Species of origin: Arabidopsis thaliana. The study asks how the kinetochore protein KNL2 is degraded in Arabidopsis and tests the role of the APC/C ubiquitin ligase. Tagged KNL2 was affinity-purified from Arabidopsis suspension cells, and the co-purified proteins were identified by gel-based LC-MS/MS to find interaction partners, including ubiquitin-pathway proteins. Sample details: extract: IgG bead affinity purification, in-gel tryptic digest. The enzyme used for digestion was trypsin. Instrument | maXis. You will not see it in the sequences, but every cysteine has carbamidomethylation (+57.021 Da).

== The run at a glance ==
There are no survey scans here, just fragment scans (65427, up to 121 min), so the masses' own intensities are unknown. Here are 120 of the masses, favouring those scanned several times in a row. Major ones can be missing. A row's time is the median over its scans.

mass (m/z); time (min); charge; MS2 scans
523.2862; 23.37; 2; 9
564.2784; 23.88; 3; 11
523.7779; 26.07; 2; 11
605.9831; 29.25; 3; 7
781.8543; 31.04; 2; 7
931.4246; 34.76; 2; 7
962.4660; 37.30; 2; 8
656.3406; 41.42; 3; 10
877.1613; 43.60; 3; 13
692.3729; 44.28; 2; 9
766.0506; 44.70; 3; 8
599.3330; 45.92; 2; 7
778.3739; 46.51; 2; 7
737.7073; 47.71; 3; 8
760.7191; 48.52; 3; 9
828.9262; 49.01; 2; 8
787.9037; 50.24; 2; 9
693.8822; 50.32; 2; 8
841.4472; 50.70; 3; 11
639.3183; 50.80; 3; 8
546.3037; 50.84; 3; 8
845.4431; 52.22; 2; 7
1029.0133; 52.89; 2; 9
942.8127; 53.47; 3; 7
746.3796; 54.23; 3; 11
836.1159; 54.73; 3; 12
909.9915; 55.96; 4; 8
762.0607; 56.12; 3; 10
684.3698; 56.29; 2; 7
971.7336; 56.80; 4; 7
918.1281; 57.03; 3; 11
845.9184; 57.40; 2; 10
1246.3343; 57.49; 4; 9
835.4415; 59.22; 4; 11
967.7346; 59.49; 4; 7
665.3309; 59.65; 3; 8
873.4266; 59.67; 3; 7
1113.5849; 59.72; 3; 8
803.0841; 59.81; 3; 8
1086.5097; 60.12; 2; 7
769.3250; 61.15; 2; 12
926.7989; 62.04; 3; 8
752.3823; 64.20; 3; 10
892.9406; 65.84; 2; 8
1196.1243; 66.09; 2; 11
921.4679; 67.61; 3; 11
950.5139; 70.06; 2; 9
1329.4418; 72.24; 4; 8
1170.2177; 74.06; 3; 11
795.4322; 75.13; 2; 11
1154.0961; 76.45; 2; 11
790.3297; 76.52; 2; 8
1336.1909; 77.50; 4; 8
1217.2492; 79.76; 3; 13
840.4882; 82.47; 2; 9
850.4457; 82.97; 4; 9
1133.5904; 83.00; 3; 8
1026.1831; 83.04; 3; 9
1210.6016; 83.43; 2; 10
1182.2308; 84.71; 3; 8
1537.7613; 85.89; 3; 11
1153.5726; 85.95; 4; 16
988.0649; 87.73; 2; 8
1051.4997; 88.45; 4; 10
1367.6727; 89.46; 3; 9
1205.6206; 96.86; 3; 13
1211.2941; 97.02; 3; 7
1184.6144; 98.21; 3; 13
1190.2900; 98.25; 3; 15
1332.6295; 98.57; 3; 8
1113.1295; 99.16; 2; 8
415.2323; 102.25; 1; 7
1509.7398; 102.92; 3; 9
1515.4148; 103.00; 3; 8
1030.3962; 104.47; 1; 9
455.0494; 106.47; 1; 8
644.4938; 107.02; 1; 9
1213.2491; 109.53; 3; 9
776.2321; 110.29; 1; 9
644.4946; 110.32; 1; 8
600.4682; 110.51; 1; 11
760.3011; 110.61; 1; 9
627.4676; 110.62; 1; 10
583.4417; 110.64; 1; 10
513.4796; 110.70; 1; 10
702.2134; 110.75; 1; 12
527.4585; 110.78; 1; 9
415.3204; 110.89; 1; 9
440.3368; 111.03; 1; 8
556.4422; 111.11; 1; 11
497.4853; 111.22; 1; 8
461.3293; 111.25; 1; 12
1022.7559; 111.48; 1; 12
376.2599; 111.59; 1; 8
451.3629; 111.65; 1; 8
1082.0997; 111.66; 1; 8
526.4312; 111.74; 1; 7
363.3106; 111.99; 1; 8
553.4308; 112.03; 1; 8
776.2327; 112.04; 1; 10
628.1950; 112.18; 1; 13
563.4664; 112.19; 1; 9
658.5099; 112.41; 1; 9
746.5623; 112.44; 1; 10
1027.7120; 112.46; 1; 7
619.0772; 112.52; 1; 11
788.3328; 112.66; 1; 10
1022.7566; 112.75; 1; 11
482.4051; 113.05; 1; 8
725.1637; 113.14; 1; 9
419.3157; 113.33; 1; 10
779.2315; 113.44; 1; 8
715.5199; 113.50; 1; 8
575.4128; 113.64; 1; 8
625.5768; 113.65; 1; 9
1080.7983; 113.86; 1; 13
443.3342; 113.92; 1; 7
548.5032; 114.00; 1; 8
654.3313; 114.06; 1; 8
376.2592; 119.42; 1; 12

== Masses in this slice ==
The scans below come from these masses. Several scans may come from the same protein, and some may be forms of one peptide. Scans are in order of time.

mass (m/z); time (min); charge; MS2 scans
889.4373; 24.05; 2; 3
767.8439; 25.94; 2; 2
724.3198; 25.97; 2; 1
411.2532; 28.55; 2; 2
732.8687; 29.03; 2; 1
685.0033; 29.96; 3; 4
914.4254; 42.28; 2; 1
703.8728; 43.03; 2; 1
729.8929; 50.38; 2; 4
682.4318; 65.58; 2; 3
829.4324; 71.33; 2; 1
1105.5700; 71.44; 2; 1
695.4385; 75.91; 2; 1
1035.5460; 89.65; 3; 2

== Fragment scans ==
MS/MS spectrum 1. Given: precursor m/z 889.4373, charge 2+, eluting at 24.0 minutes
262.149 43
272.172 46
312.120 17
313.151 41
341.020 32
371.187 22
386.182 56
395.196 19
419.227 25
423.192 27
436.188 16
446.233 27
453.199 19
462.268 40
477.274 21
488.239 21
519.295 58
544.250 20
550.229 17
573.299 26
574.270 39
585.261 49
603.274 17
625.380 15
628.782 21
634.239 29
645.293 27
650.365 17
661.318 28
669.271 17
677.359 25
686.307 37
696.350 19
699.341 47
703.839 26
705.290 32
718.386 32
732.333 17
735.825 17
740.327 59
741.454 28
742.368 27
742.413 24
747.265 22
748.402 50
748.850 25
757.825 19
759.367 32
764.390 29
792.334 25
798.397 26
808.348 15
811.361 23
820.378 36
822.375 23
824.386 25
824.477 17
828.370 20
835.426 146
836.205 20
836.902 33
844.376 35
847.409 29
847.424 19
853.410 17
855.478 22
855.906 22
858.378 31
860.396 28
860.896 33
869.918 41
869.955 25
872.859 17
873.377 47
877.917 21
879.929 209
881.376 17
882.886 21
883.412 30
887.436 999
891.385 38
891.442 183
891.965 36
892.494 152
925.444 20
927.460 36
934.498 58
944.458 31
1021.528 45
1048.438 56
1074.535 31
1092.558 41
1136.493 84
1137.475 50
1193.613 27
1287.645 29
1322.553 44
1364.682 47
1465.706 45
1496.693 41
Possible peptides:
  PSQTGNTASVSASAGSISR: 0.99
Source protein: E3 ubiquitin-protein ligase UPL1 (UPL1, Q8GY23) (or a close relative)
Fragment ions: 262.15 [y2] | 313.15 [b3] | 462.27 [y4] | 519.30 [y5] | 573.30 [y6-NH3] | 585.26 [b6] | 669.27 [b7-NH3] | 677.36 [y7] | 686.31 [b7] | 740.33 [b8-NH3] | 748.40 [y8] | 835.43 [y9] | 844.38 [b9] | 925.44 [b10-H2O] | 934.50 [y10] | 1021.53 [y11] | 1074.54 [y12-H2O] | 1092.56 [y12] | 1193.61 [y13] | 1364.68 [y15] | 1465.71 [y16]

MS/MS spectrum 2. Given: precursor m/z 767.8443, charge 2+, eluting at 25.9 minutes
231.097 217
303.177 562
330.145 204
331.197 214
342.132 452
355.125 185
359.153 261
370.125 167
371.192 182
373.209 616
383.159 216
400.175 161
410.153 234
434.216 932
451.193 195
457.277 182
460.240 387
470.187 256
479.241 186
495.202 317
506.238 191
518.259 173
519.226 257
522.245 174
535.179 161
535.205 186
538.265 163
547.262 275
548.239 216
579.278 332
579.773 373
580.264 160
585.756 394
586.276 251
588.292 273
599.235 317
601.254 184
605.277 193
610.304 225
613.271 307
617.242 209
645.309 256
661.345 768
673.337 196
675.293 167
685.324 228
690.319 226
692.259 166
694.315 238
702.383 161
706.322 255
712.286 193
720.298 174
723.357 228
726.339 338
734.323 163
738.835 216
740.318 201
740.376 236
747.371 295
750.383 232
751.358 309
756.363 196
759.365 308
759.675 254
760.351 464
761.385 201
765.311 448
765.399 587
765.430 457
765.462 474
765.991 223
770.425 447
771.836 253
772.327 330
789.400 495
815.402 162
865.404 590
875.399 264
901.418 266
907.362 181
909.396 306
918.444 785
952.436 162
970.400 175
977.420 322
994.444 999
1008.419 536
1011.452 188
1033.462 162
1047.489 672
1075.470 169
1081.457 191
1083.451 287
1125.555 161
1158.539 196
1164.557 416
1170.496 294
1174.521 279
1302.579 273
Possible peptides:
  ETEQEEQNIMQR: 0.99
Source protein: E3 ubiquitin-protein ligase UPL1 (UPL1, Q8GY23)
Fragment ions: 231.10 [b2] | 303.18 [y2] | 342.13 [b3-H2O] | 359.15 [int TEQ] | 434.22 [y3] | 470.19 [b4-H2O] | 579.28 [y9-H2O^2+] | 599.24 [b5-H2O] | 617.24 [b5] | 661.35 [y5] | 694.32 [y11-H2O^2+] | 789.40 [y6] | 901.42 [y7-NH3] | 918.44 [y7] | 1047.49 [y8] | 1083.45 [b9-H2O]

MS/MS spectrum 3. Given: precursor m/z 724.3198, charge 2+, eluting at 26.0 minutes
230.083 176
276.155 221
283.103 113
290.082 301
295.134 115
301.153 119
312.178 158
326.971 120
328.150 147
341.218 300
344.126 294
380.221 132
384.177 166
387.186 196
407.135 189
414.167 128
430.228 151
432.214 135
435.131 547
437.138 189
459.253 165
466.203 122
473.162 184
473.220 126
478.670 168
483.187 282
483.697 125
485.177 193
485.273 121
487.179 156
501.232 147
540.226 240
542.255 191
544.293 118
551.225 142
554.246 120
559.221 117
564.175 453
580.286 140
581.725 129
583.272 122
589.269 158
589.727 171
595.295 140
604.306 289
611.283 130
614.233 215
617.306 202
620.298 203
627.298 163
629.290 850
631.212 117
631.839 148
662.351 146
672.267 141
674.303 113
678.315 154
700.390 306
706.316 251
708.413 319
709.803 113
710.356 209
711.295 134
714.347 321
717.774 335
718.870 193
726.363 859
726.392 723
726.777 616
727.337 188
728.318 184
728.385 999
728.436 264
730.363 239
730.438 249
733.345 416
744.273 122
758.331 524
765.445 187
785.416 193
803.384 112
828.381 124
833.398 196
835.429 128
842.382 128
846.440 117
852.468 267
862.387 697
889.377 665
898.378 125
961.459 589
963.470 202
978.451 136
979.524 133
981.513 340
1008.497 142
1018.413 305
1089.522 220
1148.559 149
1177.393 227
Possible peptides:
  NDEQVEEGSLDGR: 0.90
Source protein: E3 ubiquitin-protein ligase UPL1 (UPL1, Q8GY23)
Fragment ions: 487.18 [b4] | 604.31 [y6] | 733.35 [y7] | 862.39 [y8] | 961.46 [y9] | 1089.52 [y10]

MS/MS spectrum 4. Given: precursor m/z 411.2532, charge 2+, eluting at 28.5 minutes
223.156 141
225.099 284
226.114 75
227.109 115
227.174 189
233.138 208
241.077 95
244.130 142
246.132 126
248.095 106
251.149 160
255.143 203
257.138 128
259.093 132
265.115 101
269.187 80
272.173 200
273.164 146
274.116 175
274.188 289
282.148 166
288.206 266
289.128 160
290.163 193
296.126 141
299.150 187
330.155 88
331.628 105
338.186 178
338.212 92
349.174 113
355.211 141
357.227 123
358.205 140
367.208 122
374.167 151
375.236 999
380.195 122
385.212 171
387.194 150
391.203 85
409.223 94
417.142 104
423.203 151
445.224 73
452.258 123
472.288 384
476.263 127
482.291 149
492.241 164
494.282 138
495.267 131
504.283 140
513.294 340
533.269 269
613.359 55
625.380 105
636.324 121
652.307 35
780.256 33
Possible peptides: no reliable match

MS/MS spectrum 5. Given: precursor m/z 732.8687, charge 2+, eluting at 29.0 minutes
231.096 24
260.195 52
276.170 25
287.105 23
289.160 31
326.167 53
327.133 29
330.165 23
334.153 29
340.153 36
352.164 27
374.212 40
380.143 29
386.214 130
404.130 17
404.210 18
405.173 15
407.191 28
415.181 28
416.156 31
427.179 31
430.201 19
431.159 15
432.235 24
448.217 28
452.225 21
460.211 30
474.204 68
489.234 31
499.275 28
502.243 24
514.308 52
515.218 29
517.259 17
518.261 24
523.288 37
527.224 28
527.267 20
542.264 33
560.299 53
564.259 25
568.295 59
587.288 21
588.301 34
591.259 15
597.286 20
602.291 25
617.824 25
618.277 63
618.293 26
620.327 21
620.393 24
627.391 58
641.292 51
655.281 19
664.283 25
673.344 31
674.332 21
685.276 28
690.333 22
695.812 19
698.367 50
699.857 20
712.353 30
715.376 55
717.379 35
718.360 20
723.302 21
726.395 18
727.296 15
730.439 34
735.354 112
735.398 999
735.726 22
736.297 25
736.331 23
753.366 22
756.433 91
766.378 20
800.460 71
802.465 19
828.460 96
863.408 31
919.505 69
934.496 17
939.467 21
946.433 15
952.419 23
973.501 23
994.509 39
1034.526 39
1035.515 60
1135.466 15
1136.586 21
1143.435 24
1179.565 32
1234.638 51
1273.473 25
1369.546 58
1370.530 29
Possible peptides:
  TEVTDYELKPGGR: 0.99
Source protein: E3 ubiquitin-protein ligase UPL1 (UPL1, Q8GY23) (or a close relative)
Fragment ions: 231.10 [b2] | 289.16 [y3] | 330.17 [b3] | 386.21 [y4] | 514.31 [y5] | 568.30 [y10^2+] | 617.82 [y11^2+] | 627.39 [y6] | 673.34 [y12-H2O^2+] | 756.43 [y7] | 919.51 [y8] | 1034.53 [y9] | 1234.64 [y11]
Another precursor seems to contribute: LRPSSSSIPEEDEEYTDSR, charge 3, m/z 733.00; its peaks: 641.29 [y5] | 715.38 [b7] | 828.46 [b8] | 1143.44 [y9]

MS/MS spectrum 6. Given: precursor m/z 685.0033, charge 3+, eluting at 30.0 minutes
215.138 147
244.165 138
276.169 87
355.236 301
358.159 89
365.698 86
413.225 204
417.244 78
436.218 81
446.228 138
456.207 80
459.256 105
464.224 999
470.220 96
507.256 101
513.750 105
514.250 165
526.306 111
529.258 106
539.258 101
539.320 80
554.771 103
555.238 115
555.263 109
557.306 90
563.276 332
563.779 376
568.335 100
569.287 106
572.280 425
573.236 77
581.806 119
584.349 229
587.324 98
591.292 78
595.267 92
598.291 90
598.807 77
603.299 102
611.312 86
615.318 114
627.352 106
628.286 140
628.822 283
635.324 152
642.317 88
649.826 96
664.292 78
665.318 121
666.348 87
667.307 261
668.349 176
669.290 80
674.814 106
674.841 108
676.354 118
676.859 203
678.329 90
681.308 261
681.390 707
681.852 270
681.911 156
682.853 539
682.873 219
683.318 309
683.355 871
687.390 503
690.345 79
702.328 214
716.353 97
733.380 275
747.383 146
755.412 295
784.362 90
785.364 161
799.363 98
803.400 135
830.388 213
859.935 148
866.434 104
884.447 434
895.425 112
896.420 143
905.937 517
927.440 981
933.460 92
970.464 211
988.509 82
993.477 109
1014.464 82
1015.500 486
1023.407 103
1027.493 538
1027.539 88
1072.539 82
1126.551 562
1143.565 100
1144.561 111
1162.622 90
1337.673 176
Possible peptides:
  LEDTEKPVDVPQEEAEPK: 0.99
Source protein: E3 ubiquitin-protein ligase UPL1 (UPL1, Q8GY23) (or a close relative)
Fragment ions: 215.14 [a2] | 244.17 [y2] | 358.16 [b3] | 464.22 [y8^2+] | 513.75 [y9^2+] | 514.25 [b9^2+] | 554.77 [b10-H2O^2+] | 555.24 [int PQEEA] | 555.26 [b10-NH3^2+] | 563.78 [b10^2+] | 603.30 [b11-H2O^2+] | 702.33 [y6] | 716.35 [b6] | 733.38 [y13^2+] | 830.39 [y7] | 895.43 [b8-NH3] | 896.42 [b16-H2O^2+] | 905.94 [y16^2+] | 927.44 [y8] | 970.46 [y17^2+] | 1027.49 [b9] | 1126.55 [b10] | 1337.67 [y12]

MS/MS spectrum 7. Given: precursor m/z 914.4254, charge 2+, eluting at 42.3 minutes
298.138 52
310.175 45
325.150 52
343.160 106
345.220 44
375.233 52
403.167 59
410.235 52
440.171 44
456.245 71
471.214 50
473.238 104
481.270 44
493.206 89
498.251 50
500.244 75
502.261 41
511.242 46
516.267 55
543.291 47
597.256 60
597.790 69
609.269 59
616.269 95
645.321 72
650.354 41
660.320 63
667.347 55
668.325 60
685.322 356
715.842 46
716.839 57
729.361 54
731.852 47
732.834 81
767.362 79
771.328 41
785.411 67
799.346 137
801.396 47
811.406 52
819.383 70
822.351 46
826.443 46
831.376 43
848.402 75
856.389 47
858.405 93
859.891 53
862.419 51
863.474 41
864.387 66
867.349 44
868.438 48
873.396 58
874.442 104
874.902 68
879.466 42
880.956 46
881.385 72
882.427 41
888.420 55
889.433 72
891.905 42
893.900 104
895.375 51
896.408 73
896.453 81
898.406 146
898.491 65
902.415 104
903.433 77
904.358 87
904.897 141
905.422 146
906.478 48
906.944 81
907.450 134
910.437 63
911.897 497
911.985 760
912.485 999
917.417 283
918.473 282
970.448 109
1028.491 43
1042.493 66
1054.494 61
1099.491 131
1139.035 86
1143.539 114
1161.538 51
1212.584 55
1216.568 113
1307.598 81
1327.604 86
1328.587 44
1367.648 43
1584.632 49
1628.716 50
Possible peptides:
  VTYHDIEAVDPDYYK: 0.99
Source protein: E3 ubiquitin-protein ligase UPL1 (UPL1, Q8GY23) (or a close relative)
Fragment ions: 310.18 [y2] | 473.24 [y3] | 597.79 [y10-H2O^2+] | 616.27 [b5] | 685.32 [y5] | 729.36 [b6] | 732.83 [y12^2+] | 856.39 [y14-NH3^2+] | 858.41 [b7] | 905.42 [prec-H2O^2+] | 970.45 [y8] | 1028.49 [b9] | 1099.49 [y9] | 1143.54 [b10] | 1212.58 [y10] | 1327.60 [y11]

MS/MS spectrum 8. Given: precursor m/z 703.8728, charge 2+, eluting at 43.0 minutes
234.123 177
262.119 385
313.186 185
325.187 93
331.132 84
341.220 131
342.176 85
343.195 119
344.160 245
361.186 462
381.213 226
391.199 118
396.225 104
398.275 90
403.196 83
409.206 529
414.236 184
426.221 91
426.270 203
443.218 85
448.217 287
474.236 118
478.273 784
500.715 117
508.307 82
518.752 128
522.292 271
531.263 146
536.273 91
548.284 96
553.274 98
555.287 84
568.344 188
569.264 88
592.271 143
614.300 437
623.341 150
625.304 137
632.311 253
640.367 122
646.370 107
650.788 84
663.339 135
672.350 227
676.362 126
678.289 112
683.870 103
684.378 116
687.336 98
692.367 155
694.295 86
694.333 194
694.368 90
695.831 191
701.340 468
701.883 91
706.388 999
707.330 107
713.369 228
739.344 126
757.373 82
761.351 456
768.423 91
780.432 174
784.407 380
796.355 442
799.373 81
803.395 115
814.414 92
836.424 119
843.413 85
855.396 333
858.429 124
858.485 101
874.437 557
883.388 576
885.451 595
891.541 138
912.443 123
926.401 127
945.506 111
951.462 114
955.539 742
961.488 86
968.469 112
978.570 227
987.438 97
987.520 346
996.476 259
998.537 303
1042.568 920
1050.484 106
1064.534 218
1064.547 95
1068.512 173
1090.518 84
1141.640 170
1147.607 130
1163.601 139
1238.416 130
Possible peptides:
  (pyro)-QPTVLTAVTSGGHR: 0.90
Source protein: E3 ubiquitin-protein ligase UPL1 (UPL1, Q8GY23) (or a close relative)
Fragment ions: 381.21 [a4] | 391.20 [b4-H2O] | 409.21 [b4] | 426.22 [y4] | 522.29 [b5] | 614.30 [y6] | 623.34 [b6] | 676.36 [b7-H2O] | 713.37 [y7] | 784.41 [y8] | 885.45 [y9] | 998.54 [y10]

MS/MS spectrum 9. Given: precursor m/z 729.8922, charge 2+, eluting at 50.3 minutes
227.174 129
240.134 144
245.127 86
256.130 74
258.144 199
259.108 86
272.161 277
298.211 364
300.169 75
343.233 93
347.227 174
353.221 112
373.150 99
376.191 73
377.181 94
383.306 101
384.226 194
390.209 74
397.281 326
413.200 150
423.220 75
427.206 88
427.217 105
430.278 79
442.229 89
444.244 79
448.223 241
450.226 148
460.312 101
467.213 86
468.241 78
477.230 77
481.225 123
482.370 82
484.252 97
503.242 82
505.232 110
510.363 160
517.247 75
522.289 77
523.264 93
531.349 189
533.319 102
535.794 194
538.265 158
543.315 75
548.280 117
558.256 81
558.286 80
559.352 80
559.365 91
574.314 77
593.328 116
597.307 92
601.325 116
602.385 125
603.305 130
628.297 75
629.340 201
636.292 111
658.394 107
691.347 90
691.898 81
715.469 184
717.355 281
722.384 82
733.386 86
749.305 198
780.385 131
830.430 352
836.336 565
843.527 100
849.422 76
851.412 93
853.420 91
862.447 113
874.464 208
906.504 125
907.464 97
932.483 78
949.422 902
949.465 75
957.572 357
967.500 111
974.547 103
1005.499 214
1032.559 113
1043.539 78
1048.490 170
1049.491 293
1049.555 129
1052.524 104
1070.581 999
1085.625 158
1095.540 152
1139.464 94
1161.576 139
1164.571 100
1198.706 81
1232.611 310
Possible peptides:
  ILALVLSEDDNTR: 0.99
Source protein: E3 ubiquitin-protein ligase UPL1 (UPL1, Q8GY23) (or a close relative)
Fragment ions: 227.17 [b2] | 298.21 [b3] | 390.21 [y3] | 397.28 [int LALV] | 482.37 [a5] | 505.23 [y4] | 510.36 [b5] | 749.31 [y6] | 836.34 [y7] | 949.42 [y8] | 1048.49 [y9] | 1161.58 [y10] | 1232.61 [y11]

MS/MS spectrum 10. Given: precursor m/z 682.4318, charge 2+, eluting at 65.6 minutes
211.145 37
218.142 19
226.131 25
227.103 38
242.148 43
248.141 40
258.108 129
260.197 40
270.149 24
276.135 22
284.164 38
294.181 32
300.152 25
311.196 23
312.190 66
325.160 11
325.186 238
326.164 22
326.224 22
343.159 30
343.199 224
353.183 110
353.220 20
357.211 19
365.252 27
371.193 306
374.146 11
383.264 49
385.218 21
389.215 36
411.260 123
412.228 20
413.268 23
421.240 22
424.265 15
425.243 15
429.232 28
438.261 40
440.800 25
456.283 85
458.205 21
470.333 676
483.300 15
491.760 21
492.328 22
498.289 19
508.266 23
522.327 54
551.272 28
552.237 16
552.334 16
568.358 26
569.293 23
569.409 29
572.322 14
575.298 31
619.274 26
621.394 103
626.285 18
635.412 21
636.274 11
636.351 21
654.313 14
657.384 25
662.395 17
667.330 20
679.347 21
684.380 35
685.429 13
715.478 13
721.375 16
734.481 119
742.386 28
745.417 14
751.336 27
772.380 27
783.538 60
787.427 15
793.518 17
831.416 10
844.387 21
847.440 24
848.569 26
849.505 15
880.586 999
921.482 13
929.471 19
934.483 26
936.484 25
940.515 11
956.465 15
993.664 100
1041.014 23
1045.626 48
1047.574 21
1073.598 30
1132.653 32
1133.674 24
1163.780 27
Possible peptides:
  EAGLIPTLVPLIK: 0.99
Source protein: E3 ubiquitin-protein ligase UPL1 (UPL1, Q8GY23) (or a close relative)
Fragment ions: 211.15 [int IP] | 242.15 [int AGL] | 258.11 [b3] | 260.20 [y2] | 294.18 [int IPT-H2O] | 312.19 [int IPT] | 343.20 [a4] | 353.18 [b4-H2O] | 371.19 [b4] | 383.26 [y7-H2O^2+] | 411.26 [int PTLV] | 440.80 [y8^2+] | 470.33 [y4] | 569.41 [y5] | 621.39 [int PTLVPL] | 783.54 [y7] | 880.59 [y8] | 993.66 [y9] | 1163.78 [y11]

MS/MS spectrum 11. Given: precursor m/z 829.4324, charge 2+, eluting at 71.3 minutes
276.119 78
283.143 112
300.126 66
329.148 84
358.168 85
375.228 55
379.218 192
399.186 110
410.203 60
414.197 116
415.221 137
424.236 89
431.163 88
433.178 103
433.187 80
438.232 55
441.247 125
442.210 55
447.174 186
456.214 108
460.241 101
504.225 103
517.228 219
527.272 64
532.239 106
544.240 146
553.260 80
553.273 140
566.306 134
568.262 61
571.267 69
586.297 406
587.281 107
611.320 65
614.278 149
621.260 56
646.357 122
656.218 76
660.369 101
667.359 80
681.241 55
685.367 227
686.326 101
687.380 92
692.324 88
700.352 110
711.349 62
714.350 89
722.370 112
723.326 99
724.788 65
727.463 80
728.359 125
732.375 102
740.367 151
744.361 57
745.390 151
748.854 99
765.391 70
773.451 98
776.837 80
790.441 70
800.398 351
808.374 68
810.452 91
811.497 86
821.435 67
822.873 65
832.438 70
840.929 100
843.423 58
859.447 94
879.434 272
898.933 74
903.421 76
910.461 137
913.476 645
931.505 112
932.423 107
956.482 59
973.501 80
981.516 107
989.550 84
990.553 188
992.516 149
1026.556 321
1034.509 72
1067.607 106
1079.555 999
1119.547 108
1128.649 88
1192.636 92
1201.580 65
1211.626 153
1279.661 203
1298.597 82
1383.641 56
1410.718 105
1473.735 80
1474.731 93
Possible peptides:
  ALFDGQLLDVYFTR: 0.99
Source protein: E3 ubiquitin-protein ligase UPL1 (UPL1, Q8GY23) (or a close relative)
Fragment ions: 414.20 [int DGQL] | 586.30 [y4] | 667.36 [y5-H2O] | 685.37 [y5] | 728.36 [b7-NH3] | 745.39 [b7] | 800.40 [y6] | 913.48 [y7] | 956.48 [b9-NH3] | 973.50 [b9] | 1026.56 [y8] | 1211.63 [y10] | 1473.74 [y12] | 1474.73 [y12 M+1]
Another precursor seems to contribute: YSESISLFQYFFK, charge 2, m/z 829.91; its peaks: 441.25 [y3] | 732.38 [y5] | 879.43 [y6] | 992.52 [y7] | 1079.56 [y8] | 1192.64 [y9]

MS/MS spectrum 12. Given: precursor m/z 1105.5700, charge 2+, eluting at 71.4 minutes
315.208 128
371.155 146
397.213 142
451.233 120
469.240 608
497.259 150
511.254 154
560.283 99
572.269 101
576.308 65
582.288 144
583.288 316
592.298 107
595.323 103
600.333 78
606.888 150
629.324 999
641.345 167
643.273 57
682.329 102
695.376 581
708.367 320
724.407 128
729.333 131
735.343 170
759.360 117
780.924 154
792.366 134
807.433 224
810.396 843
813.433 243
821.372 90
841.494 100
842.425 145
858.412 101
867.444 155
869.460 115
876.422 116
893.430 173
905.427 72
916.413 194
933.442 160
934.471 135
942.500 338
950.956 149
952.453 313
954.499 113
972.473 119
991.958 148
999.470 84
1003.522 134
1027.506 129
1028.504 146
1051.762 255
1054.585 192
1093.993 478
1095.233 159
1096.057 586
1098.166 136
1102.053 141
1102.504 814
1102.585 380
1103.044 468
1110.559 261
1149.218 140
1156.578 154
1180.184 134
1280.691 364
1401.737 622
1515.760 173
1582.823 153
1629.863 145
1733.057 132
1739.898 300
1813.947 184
Possible peptides:
  APEVNAIDPTFLEALPEDLR: 0.90
Source protein: E3 ubiquitin-protein ligase UPL1 (UPL1, Q8GY23) (or a close relative)
Fragment ions: 397.21 [b4] | 511.25 [b5] | 582.29 [b6] | 629.32 [y5] | 695.38 [b7] | 724.41 [y6-H2O] | 810.40 [b8] | 813.43 [y7] | 942.50 [y8] | 1515.76 [y13] | 1813.95 [y16]

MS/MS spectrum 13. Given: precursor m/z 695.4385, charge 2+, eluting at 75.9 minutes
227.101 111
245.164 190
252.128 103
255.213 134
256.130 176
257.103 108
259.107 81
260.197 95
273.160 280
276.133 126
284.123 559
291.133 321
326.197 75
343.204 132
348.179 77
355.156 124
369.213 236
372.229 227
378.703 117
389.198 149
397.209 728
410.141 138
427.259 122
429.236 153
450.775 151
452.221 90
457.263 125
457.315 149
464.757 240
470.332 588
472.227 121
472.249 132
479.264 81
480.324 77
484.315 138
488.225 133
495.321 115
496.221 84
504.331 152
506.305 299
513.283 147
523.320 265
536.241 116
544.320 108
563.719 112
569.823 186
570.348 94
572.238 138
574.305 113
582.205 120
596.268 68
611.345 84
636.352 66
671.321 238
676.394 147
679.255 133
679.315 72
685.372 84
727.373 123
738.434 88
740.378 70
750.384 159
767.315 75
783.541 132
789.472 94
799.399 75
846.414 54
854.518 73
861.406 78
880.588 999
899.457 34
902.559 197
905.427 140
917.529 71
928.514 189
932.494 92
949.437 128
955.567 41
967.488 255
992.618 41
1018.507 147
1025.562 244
Relative to scan 10, this peptide measures about 26.01 Da heavier. Shared peaks include scan 10's y2, y4, y7 and y8. Shifted by that mass: scan 10's b3 to 284.12, b4 to 397.21.
Possible peptides:
  (+26)-EAGLIPTLVPLIK: 0.90
Source protein: E3 ubiquitin-protein ligase UPL1 (UPL1, Q8GY23) (or a close relative)
Fragment ions: 227.10 [b2] | 256.13 [a3] | 260.20 [y2] | 284.12 [b3] | 369.21 [a4] | 397.21 [b4] | 470.33 [y4] | 783.54 [y7] | 880.59 [y8]

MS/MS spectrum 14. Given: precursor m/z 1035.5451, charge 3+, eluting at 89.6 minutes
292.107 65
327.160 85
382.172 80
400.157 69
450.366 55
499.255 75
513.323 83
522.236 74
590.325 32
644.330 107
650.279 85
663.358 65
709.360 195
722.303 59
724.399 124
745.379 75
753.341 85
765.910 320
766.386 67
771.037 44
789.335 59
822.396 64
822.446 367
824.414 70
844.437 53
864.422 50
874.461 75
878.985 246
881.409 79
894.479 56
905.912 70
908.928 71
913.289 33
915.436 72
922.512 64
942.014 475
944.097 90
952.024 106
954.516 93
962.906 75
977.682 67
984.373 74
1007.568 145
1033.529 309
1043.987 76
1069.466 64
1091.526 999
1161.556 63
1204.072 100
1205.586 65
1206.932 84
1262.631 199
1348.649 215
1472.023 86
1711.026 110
Possible peptides:
  ELVSIFNDKELELLISGLPEIDFDDLK: 0.60
Source protein: E3 ubiquitin-protein ligase UPL1 (UPL1, Q8GY23) (or a close relative), if the peptide is right
Fragment ions: 709.36 [b12^2+] | 765.91 [b13^2+] | 822.45 [b14^2+] | 878.99 [b15^2+] | 922.51 [b16^2+] | 942.01 [b17-H2O^2+] | 1007.57 [b18^2+] | 1091.53 [y9] | 1348.65 [y12]

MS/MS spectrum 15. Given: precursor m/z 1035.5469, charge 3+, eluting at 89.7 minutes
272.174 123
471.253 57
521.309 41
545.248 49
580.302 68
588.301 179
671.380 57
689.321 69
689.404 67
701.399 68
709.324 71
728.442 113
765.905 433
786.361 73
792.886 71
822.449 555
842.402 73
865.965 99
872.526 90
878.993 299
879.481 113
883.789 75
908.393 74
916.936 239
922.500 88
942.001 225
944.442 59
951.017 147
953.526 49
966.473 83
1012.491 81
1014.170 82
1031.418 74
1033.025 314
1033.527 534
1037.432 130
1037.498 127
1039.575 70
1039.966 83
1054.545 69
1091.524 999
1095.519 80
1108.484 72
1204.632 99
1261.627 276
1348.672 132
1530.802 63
Possible peptides:
  ELVSIFNDKELELLISGLPEIDFDDLK: 0.90
Source protein: E3 ubiquitin-protein ligase UPL1 (UPL1, Q8GY23) (or a close relative)
Fragment ions: 588.30 [b10^2+] | 671.38 [b6-H2O] | 765.91 [b13^2+] | 822.45 [b14^2+] | 878.99 [b15^2+] | 922.50 [b16^2+] | 942.00 [b17-H2O^2+] | 951.02 [b17^2+] | 1091.52 [y9] | 1261.63 [y11] | 1348.67 [y12] | 1530.80 [b13]

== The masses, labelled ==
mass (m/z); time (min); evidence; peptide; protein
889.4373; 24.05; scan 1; PSQTGNTASVSASAGSISR; UPL1 (or a close relative)
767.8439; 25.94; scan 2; ETEQEEQNIMQR; UPL1
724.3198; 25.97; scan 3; NDEQVEEGSLDGR; UPL1
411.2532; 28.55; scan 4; unlabelled; -
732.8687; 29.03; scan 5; TEVTDYELKPGGR; UPL1 (or a close relative)
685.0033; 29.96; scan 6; LEDTEKPVDVPQEEAEPK; UPL1 (or a close relative)
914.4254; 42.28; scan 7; VTYHDIEAVDPDYYK; UPL1 (or a close relative)
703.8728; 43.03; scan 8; (pyro)-QPTVLTAVTSGGHR; UPL1 (or a close relative)
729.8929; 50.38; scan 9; ILALVLSEDDNTR; UPL1 (or a close relative)
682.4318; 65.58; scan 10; EAGLIPTLVPLIK; UPL1 (or a close relative)
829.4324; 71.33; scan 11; ALFDGQLLDVYFTR; UPL1 (or a close relative)
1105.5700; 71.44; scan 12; APEVNAIDPTFLEALPEDLR; UPL1 (or a close relative)
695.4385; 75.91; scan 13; (+26)-EAGLIPTLVPLIK; UPL1 (or a close relative)
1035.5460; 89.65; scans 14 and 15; ELVSIFNDKELELLISGLPEIDFDDLK; UPL1 (or a close relative)

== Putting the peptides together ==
- Scans 1, 2, 3, 5, 6, 7, 8, 9, 10, 11, 12, 13 and 15: 12 peptides of E3 ubiquitin-protein ligase UPL1 (UPL1, Q8GY23). These scans cover residues 332-345, 393-405, 1338-1355, 1427-1439, 2278-2296, 2590-2622, 3136-3147, 3418-3431, 3442-3456, 3489-3501 and 3544-3570 of its 3681 residues. 10 of the peptides could also come from a close relative. Scan 14 may belong here too.